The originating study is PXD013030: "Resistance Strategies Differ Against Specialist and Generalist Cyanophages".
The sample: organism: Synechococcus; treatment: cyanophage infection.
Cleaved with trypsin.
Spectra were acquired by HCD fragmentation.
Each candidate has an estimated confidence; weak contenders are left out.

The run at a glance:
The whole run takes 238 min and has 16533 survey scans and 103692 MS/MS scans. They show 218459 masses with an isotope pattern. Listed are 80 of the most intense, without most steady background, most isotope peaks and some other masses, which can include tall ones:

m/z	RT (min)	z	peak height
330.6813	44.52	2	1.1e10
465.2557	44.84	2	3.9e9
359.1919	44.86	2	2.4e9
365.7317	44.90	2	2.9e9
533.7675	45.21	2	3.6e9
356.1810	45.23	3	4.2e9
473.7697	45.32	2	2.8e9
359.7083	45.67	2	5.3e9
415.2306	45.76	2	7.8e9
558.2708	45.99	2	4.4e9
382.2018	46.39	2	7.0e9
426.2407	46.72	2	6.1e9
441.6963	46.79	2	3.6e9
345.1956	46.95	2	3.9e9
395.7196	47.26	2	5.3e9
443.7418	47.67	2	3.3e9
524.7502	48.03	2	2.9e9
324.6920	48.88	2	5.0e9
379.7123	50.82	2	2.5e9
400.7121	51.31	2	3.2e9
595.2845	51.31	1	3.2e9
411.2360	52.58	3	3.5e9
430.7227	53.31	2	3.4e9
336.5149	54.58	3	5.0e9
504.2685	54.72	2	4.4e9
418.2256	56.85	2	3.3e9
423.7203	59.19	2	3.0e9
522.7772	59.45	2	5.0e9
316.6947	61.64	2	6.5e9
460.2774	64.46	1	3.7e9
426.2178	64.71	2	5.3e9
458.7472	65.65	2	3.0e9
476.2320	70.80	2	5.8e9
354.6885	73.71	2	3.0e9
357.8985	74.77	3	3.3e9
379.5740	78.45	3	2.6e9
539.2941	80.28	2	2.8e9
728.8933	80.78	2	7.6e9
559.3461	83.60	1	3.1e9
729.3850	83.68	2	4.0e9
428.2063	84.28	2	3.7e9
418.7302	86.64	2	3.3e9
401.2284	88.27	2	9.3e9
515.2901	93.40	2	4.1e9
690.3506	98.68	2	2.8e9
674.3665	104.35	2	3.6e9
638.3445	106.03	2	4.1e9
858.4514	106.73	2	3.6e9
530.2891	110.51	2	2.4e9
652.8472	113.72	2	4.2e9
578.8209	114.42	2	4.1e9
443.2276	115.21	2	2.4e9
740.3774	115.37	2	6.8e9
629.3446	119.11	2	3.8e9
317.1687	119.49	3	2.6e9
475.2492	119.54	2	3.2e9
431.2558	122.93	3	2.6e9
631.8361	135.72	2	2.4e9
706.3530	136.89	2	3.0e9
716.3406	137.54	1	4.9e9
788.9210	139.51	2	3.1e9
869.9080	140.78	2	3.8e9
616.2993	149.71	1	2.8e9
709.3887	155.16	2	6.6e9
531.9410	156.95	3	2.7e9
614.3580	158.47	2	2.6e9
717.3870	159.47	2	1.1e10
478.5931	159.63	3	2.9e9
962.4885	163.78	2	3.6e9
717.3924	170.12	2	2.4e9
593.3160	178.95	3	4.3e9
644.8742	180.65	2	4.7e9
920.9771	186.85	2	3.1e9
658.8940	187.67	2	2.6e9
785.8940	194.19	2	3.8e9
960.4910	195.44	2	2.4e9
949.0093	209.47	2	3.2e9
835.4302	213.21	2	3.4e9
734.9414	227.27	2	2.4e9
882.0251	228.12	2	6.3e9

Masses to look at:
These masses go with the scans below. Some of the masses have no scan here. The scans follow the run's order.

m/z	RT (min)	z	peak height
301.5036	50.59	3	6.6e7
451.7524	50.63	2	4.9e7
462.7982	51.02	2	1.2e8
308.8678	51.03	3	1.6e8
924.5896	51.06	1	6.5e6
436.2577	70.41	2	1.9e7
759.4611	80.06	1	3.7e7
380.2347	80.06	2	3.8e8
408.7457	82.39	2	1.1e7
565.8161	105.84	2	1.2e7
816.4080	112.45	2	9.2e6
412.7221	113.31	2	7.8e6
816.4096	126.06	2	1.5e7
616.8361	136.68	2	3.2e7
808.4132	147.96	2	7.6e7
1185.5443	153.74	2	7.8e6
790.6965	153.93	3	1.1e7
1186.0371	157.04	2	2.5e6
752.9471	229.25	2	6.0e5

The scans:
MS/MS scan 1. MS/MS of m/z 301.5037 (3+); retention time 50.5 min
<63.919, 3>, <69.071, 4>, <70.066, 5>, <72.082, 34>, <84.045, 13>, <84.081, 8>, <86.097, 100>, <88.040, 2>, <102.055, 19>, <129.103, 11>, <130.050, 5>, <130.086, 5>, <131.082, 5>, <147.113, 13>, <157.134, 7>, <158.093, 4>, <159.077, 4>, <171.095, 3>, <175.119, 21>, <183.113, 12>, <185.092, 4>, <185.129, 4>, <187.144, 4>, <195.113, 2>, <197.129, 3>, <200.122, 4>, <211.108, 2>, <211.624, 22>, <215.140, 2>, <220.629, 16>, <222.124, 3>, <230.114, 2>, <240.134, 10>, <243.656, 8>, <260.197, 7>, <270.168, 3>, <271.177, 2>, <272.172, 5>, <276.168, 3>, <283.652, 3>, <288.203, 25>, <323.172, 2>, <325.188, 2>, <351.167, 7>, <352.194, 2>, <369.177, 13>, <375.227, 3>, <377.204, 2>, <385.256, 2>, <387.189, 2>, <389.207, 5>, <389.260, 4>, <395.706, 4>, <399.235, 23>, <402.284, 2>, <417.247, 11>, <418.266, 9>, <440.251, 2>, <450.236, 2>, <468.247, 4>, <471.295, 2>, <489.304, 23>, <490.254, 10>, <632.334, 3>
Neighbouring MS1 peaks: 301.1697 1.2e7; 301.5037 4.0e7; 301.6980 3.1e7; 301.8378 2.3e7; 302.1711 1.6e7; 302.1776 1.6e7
Peak identities:
72.08 imm V
84.05 imm E-H2O
84.08 imm K-NH3
86.10 imm L/I
102.06 a1+
158.09 y1-NH3+
175.12 y1+
185.09 b3-H2O++
200.12 y3-H2O++
240.13 b2-H2O+
271.18 y2-NH3+
288.20 y2+
369.18 b3-H2O+
387.19 b3+
399.24 y3-H2O+
417.25 y3+
468.25 b4-H2O+
Suggested sequence: EKEVELR
Assignment confidence: 0.90

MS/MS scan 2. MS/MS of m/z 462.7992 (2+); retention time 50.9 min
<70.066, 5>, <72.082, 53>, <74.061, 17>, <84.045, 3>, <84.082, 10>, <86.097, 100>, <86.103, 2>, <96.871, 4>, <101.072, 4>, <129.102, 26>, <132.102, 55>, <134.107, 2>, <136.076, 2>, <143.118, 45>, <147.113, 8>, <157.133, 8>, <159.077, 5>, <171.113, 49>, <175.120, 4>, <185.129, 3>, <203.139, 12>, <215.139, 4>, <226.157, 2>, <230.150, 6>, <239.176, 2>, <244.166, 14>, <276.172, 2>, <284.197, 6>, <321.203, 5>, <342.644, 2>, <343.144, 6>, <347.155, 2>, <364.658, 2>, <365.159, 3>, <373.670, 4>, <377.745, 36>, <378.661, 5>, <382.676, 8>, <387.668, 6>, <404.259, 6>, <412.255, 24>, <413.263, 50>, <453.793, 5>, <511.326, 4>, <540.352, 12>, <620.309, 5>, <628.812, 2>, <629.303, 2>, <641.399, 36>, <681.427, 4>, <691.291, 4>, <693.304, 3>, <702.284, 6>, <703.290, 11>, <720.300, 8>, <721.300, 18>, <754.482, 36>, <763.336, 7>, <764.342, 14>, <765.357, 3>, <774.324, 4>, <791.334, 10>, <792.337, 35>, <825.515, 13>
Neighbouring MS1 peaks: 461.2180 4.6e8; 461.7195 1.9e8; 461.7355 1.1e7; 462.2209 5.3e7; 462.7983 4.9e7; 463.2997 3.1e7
Peak identities:
70.07 imm P
72.08 imm V
74.06 imm T
84.08 imm K-NH3
86.10 imm L/I
129.10 y1-H2O+
143.12 a2+
147.11 y1+
157.13 internal AL-CO
171.11 b2+
185.13 internal AL
215.14 internal LT
226.16 y2-H2O+
230.15 internal TK
244.17 y2+
284.20 b3+
321.20 y6++
377.75 y7++
404.26 y8-H2O++
412.26 y4+
413.26 y8++
453.79 p-H2O++
540.35 y5+
641.40 y6+
681.43 b7+
754.48 y7+
825.52 y8+
Suggested sequence: VALTKPAPK
Assignment confidence: 0.99

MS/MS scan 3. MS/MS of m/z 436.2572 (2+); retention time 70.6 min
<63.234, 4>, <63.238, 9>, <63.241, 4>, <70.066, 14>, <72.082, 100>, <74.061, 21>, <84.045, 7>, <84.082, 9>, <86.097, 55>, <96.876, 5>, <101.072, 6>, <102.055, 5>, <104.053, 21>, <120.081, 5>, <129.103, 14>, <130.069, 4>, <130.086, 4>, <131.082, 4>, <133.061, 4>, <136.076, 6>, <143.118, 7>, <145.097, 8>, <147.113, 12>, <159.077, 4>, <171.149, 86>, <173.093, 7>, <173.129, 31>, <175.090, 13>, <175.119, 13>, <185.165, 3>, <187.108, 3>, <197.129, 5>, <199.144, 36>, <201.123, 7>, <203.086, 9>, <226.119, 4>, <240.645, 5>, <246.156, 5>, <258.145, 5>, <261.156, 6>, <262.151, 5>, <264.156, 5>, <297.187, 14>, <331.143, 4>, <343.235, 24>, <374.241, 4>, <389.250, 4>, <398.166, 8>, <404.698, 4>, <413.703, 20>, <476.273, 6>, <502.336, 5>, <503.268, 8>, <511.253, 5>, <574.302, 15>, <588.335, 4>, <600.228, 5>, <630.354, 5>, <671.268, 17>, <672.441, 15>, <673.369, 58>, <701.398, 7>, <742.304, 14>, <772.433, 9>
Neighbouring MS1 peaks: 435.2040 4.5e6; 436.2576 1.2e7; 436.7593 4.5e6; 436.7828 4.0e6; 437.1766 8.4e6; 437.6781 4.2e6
Peak identities:
70.07 imm P
72.08 imm V
84.08 imm K-NH3
129.10 y1-H2O+
130.09 y1-NH3+
147.11 y1+
171.15 a2+
197.13 internal PV
199.14 b2+
331.14 internal VAC(cam)
343.24 y3+
503.27 y4+
574.30 y5+
673.37 y6+
772.43 y7+
Suggested sequence: VVVAC(cam)PVK
Assignment confidence: 0.99

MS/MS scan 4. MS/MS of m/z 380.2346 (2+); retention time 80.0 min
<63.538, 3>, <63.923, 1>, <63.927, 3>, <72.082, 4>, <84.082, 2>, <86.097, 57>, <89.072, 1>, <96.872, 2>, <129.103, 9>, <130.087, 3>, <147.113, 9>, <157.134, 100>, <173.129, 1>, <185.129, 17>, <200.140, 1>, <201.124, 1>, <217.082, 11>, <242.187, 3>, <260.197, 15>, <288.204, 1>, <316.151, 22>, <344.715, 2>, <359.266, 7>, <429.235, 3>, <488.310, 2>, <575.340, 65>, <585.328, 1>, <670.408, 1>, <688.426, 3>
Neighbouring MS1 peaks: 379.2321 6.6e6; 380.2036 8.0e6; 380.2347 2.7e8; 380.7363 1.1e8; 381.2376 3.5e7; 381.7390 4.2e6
Peak identities:
72.08 imm V
84.08 imm K-NH3
86.10 imm L/I
129.10 y1-H2O+
130.09 y1-NH3+
147.11 y1+
157.13 a2+
173.13 internal IS-CO
185.13 b2+
201.12 internal IS
217.08 internal SE
242.19 y2-H2O+
260.20 y2+
316.15 internal SEV
344.72 y6++
359.27 y3+
429.24 internal ISEV
488.31 y4+
575.34 y5+
670.41 y6-H2O+
688.43 y6+
Suggested sequence: AISEVLK
Assignment confidence: 0.99

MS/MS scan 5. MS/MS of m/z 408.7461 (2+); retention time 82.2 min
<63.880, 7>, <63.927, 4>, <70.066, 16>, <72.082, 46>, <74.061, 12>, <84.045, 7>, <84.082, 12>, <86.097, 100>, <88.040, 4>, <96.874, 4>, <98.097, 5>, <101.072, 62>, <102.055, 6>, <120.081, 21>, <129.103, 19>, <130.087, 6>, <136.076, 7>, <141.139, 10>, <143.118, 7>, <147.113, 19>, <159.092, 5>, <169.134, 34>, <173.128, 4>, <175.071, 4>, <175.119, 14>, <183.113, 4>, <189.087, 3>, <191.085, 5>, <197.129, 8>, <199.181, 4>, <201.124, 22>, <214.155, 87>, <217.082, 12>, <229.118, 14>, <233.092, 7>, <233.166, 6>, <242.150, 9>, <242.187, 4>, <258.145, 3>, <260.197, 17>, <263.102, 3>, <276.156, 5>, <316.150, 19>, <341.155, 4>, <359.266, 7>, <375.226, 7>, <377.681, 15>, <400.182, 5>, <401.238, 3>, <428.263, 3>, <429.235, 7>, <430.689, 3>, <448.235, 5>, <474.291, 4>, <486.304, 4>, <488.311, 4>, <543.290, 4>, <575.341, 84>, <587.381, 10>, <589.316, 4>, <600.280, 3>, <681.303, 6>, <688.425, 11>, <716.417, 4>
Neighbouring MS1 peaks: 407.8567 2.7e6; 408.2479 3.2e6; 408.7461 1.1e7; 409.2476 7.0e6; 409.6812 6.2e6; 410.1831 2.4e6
Against scan 4, this peptide measures about 57.02 Da heavier. Recurring here: that scan's y1+, y2+, y3+, y4+, y5+ and y6+. Moved by the same mass: scan 4's b2+ to 242.15.
Peak identities:
72.08 imm V
84.05 imm E-H2O
84.08 imm K-NH3
86.10 imm L/I
101.07 a1+
102.06 imm E
129.10 y1-H2O+
130.09 y1-NH3+
147.11 y1+
173.13 internal IS-CO
183.11 internal IS-H2O
189.09 internal SE-CO
201.12 internal IS
214.16 a2+
217.08 internal SE
229.12 internal EV
242.15 b2+
242.19 y2-H2O+
260.20 y2+
316.15 internal SEV
359.27 y3+
429.24 internal ISEV
488.31 y4+
575.34 y5+
688.43 y6+
Suggested sequence: (cam)-AISEVLK
Assignment confidence: 0.85

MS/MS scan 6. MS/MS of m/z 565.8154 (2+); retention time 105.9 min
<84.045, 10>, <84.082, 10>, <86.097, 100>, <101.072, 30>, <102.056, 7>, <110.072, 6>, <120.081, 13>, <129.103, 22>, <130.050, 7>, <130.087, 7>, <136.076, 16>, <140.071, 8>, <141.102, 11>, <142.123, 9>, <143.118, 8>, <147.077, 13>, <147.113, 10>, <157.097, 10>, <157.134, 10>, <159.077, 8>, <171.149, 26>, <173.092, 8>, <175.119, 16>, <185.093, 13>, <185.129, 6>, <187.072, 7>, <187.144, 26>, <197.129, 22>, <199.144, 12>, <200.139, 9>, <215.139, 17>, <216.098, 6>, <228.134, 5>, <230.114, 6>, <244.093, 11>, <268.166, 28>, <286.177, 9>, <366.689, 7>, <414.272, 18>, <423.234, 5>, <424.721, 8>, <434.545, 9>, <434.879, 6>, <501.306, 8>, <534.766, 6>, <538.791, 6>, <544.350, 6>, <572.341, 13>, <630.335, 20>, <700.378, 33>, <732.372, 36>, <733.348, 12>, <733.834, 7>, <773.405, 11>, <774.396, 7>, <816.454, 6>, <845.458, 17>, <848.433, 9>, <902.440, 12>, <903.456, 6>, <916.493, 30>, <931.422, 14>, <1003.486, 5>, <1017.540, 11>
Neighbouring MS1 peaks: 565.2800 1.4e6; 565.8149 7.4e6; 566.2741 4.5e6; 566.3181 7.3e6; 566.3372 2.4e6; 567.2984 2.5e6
Peak identities:
84.08 imm K-NH3
86.10 imm L/I
129.10 y1-H2O+
130.09 y1-NH3+
147.11 y1+
157.10 internal SP-CO
157.13 internal AL-CO
159.08 internal AS
173.09 internal TA
185.09 internal SP
185.13 internal AL
187.14 a2+
197.13 b2-H2O+
215.14 b2+
268.17 b3-H2O+
286.18 b3+
366.69 y7++
414.27 y4+
423.23 y8++
501.31 y5+
572.34 y6+
630.34 b6+
732.37 y7+
845.46 y8+
916.49 y9+
1017.54 y10+
Suggested sequence: ITALC(cam)ASPGLK
Assignment confidence: 0.99

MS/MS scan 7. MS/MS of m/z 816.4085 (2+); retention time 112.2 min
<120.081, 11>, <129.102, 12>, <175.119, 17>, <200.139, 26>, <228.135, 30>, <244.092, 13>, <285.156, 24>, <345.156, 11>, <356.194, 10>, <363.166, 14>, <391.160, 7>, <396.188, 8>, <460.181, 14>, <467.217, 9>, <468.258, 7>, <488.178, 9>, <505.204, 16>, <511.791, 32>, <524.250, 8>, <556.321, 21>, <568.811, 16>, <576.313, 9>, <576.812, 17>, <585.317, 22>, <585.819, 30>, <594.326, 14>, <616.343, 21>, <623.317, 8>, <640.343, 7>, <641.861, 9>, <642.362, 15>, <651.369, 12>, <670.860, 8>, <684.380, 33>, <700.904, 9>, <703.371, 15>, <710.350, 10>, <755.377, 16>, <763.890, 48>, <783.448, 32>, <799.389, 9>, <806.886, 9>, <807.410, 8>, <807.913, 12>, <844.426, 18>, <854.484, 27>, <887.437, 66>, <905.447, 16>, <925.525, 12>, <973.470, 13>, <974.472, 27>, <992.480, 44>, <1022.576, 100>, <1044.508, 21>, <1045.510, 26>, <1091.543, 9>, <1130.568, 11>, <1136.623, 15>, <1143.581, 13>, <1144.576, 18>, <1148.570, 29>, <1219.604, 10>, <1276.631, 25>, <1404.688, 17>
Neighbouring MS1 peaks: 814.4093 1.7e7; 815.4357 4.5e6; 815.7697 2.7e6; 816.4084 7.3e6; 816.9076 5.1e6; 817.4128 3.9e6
Peak identities:
175.12 y1+
200.14 a2+
228.14 b2+
285.16 b3+
356.19 b4+
396.19 b5-NH3+
524.25 b7-NH3+
616.34 y6+
623.32 b8-NH3+
640.34 b8+
703.37 y7+
710.35 b9-NH3+
807.41 p-H2O++
807.91 p-H2O++ isotope
887.44 y8-H2O+
905.45 y8+
974.47 y9-H2O+
992.48 y9+
1091.54 y10+
1130.57 y11-H2O+
1148.57 y11+
1219.60 y12+
1276.63 y13+
1404.69 y15+
Suggested sequence: NLGAGAGVSW(ox)SPSSGLR
Assignment confidence: 0.90

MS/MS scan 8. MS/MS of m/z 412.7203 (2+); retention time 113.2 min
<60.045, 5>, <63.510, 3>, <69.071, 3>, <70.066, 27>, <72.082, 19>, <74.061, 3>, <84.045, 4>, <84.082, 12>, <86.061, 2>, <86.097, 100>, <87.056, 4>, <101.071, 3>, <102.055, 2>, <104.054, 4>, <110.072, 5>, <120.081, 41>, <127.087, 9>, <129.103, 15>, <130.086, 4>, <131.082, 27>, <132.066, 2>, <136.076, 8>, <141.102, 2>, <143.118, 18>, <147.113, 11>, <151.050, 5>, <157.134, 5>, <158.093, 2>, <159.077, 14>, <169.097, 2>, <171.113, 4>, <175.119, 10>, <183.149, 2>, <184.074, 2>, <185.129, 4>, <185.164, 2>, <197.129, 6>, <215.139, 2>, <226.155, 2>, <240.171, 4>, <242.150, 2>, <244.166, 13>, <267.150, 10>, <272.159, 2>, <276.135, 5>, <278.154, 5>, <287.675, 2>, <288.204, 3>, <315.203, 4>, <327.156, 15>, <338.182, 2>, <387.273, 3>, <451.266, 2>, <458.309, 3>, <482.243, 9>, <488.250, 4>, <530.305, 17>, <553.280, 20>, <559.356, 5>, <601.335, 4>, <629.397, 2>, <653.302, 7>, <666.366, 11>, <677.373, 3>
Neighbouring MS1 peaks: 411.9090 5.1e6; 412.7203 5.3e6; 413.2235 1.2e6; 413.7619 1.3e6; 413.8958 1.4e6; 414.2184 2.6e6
Peak identities:
60.05 a1+
84.08 imm K-NH3
86.10 imm L/I
104.05 imm M
120.08 imm F
129.10 y1-H2O+
130.09 y1-NH3+
131.08 a2+
147.11 y1+
157.13 internal AI-CO
159.08 b2+
185.13 internal AI
242.15 internal IAG
244.17 a3+
272.16 b3+
276.14 internal AGF
278.15 y2+
482.24 y4+
553.28 y5+
666.37 y6+
Suggested sequence: SAIAGFMK
Assignment confidence: 0.99

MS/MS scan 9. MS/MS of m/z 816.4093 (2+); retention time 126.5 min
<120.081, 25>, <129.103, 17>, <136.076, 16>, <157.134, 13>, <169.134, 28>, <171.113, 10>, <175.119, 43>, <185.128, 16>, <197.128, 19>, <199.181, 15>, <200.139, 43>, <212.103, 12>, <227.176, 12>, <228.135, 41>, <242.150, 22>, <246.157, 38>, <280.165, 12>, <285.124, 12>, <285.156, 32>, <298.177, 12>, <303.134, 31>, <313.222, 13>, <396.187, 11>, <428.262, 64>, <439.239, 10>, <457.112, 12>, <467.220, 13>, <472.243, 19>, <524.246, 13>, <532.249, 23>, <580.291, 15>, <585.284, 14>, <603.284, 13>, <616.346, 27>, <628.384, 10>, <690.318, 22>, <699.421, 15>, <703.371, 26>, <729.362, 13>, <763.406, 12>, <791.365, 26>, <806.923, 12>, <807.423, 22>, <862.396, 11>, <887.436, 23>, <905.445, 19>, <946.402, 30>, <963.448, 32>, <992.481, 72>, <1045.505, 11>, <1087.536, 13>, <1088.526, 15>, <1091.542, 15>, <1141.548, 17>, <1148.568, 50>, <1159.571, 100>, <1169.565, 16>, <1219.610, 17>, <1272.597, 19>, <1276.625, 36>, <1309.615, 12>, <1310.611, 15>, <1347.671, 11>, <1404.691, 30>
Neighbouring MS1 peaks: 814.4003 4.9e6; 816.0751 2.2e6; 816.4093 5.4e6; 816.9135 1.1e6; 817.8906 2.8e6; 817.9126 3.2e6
Same precursor as scan 7, but 14 min later. Shared peaks include that scan's y7+, y8+, y9+, y10+, y11+, y12+, y13+ and y15+.
Peak identities:
175.12 y1+
200.14 a2+
228.14 b2+
242.15 internal LGA
285.16 b3+
396.19 b5-NH3+
467.22 b6-NH3+
524.25 b7-NH3+
616.35 y6+
703.37 y7+
887.44 y8-H2O+
905.45 y8+
992.48 y9+
1091.54 y10+
1148.57 y11+
1219.61 y12+
1276.63 y13+
1347.67 y14+
1404.69 y15+
Suggested sequence: NLGAGAGVSW(ox)SPSSGLR
Assignment confidence: 0.90

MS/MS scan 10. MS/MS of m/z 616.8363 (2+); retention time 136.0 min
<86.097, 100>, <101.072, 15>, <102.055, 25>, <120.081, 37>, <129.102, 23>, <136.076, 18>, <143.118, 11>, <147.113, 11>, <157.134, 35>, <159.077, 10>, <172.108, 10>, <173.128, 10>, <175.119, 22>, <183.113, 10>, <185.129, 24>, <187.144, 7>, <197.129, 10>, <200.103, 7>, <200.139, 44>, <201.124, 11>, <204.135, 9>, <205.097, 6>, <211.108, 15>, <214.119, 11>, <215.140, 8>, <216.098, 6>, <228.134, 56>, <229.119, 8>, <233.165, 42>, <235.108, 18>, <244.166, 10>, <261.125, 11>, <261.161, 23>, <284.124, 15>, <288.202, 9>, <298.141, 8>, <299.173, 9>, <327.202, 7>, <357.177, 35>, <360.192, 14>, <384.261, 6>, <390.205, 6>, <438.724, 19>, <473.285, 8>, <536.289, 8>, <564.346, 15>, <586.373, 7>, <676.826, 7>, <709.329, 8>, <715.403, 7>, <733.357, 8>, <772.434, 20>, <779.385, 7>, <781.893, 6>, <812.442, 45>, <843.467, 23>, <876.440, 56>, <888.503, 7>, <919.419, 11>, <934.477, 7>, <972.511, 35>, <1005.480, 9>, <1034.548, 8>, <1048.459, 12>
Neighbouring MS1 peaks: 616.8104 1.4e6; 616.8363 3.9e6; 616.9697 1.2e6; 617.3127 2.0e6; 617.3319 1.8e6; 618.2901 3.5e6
Peak identities:
86.10 imm L/I
101.07 imm Q
102.06 imm E
120.08 imm F
175.12 y1+
233.17 a2+
261.16 b2+
299.17 internal QVA
390.21 b3+
473.29 y4+
586.37 y5+
715.40 y6+
772.43 y7+
843.47 y8+
972.51 y9+
Suggested sequence: LFEAGELQVAR
Assignment confidence: 0.99

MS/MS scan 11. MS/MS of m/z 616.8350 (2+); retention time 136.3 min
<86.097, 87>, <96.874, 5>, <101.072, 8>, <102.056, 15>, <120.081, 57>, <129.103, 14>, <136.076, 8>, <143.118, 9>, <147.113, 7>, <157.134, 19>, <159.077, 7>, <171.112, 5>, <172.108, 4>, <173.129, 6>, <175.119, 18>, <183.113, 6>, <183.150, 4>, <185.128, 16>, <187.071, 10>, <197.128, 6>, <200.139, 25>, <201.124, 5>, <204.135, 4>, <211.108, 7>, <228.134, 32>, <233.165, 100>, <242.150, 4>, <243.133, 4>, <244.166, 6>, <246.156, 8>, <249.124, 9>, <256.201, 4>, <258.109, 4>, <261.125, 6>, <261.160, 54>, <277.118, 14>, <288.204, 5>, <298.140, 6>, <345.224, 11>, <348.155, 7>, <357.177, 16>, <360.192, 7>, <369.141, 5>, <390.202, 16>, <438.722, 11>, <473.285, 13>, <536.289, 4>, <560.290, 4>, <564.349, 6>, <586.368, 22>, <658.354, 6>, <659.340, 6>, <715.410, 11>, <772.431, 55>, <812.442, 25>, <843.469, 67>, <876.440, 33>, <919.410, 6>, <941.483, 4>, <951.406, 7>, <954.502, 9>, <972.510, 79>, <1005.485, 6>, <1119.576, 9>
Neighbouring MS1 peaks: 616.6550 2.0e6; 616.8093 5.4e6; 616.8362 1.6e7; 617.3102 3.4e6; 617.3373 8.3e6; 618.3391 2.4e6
The same precursor as scan 10 and at about the same time. Recurring here: scan 10's b3+, y1+, y4+, y5+, y6+, y7+, y8+ and y9+.
Peak identities:
86.10 imm L/I
101.07 imm Q
102.06 imm E
120.08 imm F
143.12 internal VA-CO
159.08 internal GE-CO
171.11 internal VA
175.12 y1+
187.07 internal GE
200.14 internal QV-CO
228.13 internal QV
233.17 a2+
242.15 internal LQ
243.13 internal EL
246.16 y2+
249.12 internal FE-CO
258.11 internal EAG
261.16 b2+
277.12 internal FE
345.22 y3+
348.16 internal FEA
390.20 b3+
473.29 y4+
560.29 y10++
586.37 y5+
715.41 y6+
772.43 y7+
843.47 y8+
954.50 y9-H2O+
972.51 y9+
1119.58 y10+
Suggested sequence: LFEAGELQVAR
Assignment confidence: 0.99

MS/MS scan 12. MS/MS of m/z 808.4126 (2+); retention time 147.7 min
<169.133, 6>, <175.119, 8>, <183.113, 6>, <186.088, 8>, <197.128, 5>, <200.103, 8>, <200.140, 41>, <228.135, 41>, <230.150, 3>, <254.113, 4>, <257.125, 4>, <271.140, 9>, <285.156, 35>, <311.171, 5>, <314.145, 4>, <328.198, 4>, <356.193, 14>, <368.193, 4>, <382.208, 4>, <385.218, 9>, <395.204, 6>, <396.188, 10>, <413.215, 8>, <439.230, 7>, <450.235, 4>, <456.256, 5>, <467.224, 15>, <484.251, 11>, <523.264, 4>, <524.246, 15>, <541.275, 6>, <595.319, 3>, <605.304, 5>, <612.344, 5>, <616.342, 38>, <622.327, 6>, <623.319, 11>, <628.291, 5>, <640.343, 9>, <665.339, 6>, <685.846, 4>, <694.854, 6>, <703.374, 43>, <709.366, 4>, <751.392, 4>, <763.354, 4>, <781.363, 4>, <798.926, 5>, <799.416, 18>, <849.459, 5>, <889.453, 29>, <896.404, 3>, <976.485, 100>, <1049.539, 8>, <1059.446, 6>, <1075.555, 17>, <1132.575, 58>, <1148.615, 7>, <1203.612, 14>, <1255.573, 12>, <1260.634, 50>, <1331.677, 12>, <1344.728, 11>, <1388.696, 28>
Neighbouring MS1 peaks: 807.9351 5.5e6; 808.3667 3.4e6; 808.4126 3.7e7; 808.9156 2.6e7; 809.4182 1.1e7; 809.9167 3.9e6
Relative to scan 7, the neutral mass is about 15.99 Da lighter. Recurring here: scan 7's b2+, b3+, b4+, b8+, y1+, y6+ and y7+. Moved by the same mass: that scan's y8+ to 889.45, y9+ to 976.49, y10+ to 1075.56, y11+ to 1132.58, y12+ to 1203.61.
Peak identities:
175.12 y1+
186.09 internal GAG
200.10 internal AGA
200.14 a2+
228.14 b2+
257.13 internal GAGA
285.16 b3+
328.20 y3-NH3+
356.19 b4+
385.22 a5+
395.20 b5-H2O+
396.19 b5-NH3+
413.22 b5+
456.26 a6+
467.22 b6-NH3+
484.25 b6+
523.26 b7-H2O+
524.25 b7-NH3+
541.28 b7+
612.34 a8+
616.34 y6+
622.33 b8-H2O+
623.32 b8-NH3+
640.34 b8+
685.85 y15-H2O++
694.85 y15++
703.37 y7+
709.37 b9-H2O+
751.39 y16++
889.45 y8+
976.49 y9+
1075.56 y10+
1132.58 y11+
1203.61 y12+
1260.63 y13+
1331.68 y14+
1388.70 y15+
Suggested sequence: NLGAGAGVSWSPSSGLR
Assignment confidence: 0.99

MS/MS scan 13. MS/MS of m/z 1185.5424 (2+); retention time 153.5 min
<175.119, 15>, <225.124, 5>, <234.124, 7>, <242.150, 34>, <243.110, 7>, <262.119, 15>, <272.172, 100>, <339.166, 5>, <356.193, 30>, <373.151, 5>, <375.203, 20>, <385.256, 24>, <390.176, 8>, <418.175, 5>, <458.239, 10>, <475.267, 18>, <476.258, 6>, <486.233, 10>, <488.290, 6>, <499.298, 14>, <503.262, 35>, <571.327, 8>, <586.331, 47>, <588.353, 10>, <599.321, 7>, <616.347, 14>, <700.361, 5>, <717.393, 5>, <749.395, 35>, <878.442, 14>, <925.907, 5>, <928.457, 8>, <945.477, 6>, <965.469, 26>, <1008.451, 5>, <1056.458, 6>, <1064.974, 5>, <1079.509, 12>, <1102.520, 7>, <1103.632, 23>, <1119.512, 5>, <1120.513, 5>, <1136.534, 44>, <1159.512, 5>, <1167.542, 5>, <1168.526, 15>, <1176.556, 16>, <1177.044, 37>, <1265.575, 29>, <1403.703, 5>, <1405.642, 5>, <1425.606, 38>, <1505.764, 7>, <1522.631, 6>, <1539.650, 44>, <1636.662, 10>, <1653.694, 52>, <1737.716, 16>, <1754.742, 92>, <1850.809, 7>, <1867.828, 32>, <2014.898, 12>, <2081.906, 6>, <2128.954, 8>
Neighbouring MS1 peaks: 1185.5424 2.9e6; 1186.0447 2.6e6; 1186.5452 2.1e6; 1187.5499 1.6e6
Peak identities:
175.12 y1+
225.12 b2-NH3+
234.12 internal NF-CO
242.15 b2+
243.11 internal QN
262.12 internal NF
272.17 y2+
339.17 b3-NH3+
356.19 b3+
375.20 internal NFL
385.26 y3+
390.18 internal QNF
475.27 a4+
486.23 b4-NH3+
499.30 y4+
503.26 b4+
586.33 y5+
588.35 a5+
599.32 b5-NH3+
616.35 b5+
700.36 b6-NH3+
717.39 b6+
749.40 y6+
878.44 y7+
925.91 y16-NH3++
928.46 b8-NH3+
945.48 b8+
965.47 y8+
1056.46 y18-NH3++
1064.97 y18++
1079.51 y9+
1119.51 y10-NH3+
1120.51 y10-NH3+ isotope
1136.53 y10+
1265.58 y11+
1425.61 y12+
1522.63 y13-NH3+
1539.65 y13+
1636.66 y14-NH3+
1653.69 y14+
1737.72 y15-NH3+
1754.74 y15+
1850.81 y16-NH3+
1867.83 y16+
2014.90 y17+
2081.91 b18-NH3+
2128.95 y18+
Suggested sequence: LQNFLTNNC(cam)EGNSEYSNLPR
Assignment confidence: 0.99

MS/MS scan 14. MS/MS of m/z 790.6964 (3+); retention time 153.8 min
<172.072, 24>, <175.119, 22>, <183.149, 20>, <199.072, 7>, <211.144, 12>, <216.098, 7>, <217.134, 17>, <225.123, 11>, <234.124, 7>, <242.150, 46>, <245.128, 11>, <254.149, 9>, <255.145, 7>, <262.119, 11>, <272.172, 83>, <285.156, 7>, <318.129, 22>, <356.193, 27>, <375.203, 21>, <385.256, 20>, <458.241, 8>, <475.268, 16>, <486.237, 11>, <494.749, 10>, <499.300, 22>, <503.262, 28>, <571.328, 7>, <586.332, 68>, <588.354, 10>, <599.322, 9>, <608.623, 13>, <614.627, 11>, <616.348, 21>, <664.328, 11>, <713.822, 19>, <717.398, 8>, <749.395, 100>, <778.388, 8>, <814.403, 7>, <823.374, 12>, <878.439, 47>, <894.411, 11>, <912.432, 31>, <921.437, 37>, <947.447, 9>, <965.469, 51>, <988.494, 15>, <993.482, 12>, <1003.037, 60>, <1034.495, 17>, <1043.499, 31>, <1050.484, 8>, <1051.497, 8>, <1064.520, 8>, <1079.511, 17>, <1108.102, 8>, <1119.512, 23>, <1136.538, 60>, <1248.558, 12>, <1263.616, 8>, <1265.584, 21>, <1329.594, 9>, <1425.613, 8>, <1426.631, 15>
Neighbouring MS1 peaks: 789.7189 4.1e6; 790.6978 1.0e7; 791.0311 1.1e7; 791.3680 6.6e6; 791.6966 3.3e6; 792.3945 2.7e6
Same neutral mass as scan 13, in a different charge state and at about the same time. Recurring here: that scan's y5+, y6+, y7+, y8+, y9+, y10+, y11+ and y12+.
Peak identities:
172.07 internal GN
175.12 y1+
183.15 internal LP-CO
211.14 internal LP
216.10 internal TN
225.12 b2-NH3+
234.12 internal NF-CO
242.15 b2+
255.15 y2-NH3+
262.12 internal NF
272.17 y2+
285.16 y5-NH3++
356.19 b3+
375.20 y6++
385.26 y3+
475.27 a4+
486.24 b4-NH3+
499.30 y4+
503.26 b4+
586.33 y5+
588.35 a5+
599.32 b5-NH3+
616.35 b5+
717.40 b6+
749.40 y6+
814.40 b7-NH3+
878.44 y7+
965.47 y8+
1079.51 y9+
1119.51 y10-NH3+
1136.54 y10+
1248.56 y11-NH3+
1265.58 y11+
1425.61 y12+
Suggested sequence: LQNFLTNNC(cam)EGNSEYSNLPR
Assignment confidence: 0.99

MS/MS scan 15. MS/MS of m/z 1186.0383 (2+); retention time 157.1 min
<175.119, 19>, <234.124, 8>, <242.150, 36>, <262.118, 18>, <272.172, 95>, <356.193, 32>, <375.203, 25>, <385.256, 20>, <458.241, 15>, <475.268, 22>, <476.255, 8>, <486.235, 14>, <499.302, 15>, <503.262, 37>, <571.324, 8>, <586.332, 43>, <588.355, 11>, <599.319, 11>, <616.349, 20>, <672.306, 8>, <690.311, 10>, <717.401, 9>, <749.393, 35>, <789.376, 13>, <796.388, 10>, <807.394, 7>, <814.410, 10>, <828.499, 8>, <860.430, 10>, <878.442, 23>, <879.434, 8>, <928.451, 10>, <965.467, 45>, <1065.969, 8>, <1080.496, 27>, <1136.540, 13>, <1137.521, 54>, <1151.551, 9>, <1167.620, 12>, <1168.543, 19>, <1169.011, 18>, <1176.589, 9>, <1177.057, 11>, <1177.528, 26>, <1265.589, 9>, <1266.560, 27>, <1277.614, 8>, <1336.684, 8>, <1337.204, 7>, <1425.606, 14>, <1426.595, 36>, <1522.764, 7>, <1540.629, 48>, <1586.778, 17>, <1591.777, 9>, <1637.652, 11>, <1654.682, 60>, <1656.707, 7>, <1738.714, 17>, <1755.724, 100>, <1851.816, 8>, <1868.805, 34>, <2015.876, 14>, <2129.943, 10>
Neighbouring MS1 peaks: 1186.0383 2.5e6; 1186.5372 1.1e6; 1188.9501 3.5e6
Against scan 13, this peptide measures about 0.99 Da heavier. The peaks in common include that scan's y1+, y2+, y3+, y4+, y5+, y6+, y7+ and y8+. Moved by the same mass: scan 13's y9+ to 1080.50, y10+ to 1137.52, y11+ to 1266.56, y12+ to 1426.60, y13+ to 1540.63.
Peak identities:
175.12 y1+
234.12 internal NF-CO
242.15 b2+
262.12 internal NF
272.17 y2+
356.19 b3+
375.20 internal NFL
385.26 y3+
475.27 a4+
486.24 b4-NH3+
499.30 y4+
503.26 b4+
586.33 y5+
588.36 a5+
599.32 b5-NH3+
616.35 b5+
717.40 b6+
749.39 y6+
814.41 b7-NH3+
860.43 y7-H2O+
878.44 y7+
928.45 b8-NH3+
965.47 y8+
1080.50 y9+
1137.52 y10+
1177.53 p-NH3++
1266.56 y11+
1426.60 y12+
1540.63 y13+
1637.65 y14-NH3+
1654.68 y14+
1738.71 y15-NH3+
1755.72 y15+
1868.81 y16+
2015.88 y17+
2129.94 y18+
Suggested sequence: LQNFLTNNC(cam)EGN(deam)SEYSNLPR
Assignment confidence: 0.99

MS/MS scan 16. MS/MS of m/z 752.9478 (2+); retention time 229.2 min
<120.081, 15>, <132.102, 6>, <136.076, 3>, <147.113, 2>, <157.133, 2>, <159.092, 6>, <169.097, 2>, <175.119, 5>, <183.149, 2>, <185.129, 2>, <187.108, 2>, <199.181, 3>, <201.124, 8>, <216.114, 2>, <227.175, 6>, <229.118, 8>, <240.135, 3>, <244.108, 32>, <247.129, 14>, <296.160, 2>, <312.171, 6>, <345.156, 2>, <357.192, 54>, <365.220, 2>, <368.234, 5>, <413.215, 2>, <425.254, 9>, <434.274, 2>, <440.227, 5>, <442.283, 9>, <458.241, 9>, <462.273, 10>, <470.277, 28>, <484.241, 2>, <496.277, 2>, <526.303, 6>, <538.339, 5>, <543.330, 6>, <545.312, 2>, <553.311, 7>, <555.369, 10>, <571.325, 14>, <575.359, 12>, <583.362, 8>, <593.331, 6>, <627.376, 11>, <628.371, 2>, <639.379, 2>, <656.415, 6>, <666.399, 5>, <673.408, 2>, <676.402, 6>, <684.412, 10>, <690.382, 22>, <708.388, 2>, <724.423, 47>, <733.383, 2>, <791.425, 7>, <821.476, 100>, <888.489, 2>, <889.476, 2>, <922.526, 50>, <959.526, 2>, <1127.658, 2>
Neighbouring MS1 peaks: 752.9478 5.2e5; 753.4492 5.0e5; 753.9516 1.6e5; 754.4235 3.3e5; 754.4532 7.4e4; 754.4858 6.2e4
Peak identities:
132.10 y1+
159.09 imm W
199.18 internal LL-CO
216.11 a2+
227.18 internal LL
229.12 y2-H2O+
244.11 b2+
247.13 y2+
296.16 internal TPP
357.19 b3+
365.22 internal PPGL
442.28 a4+
462.27 internal PPPGL
470.28 b4+
496.28 internal PGLLD
555.37 a5+
575.36 internal PPPGLL
583.36 b5+
593.33 internal PPGLLD
627.38 y6+
656.42 a6+
666.40 b6-H2O+
684.41 b6+
724.42 y7+
821.48 y8+
922.53 y9+
1127.66 b11-H2O+
Suggested sequence: GWLLLTPPPGLLDL
Assignment confidence: 0.90

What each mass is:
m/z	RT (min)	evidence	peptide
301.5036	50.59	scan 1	EKEVELR
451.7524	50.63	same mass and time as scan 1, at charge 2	EKEVELR
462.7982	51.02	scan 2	VALTKPAPK
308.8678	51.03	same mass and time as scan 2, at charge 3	VALTKPAPK
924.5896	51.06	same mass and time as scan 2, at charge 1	VALTKPAPK
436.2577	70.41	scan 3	VVVAC(cam)PVK
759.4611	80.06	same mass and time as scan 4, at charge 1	AISEVLK
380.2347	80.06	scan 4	AISEVLK
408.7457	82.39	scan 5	(cam)-AISEVLK
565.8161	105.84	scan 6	ITALC(cam)ASPGLK
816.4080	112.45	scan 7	NLGAGAGVSW(ox)SPSSGLR
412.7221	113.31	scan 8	SAIAGFMK
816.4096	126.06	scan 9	NLGAGAGVSW(ox)SPSSGLR
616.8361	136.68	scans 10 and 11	LFEAGELQVAR
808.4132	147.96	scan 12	NLGAGAGVSWSPSSGLR
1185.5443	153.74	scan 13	LQNFLTNNC(cam)EGNSEYSNLPR
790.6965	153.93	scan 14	LQNFLTNNC(cam)EGNSEYSNLPR
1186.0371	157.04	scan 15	LQNFLTNNC(cam)EGN(deam)SEYSNLPR
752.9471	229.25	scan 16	GWLLLTPPPGLLDL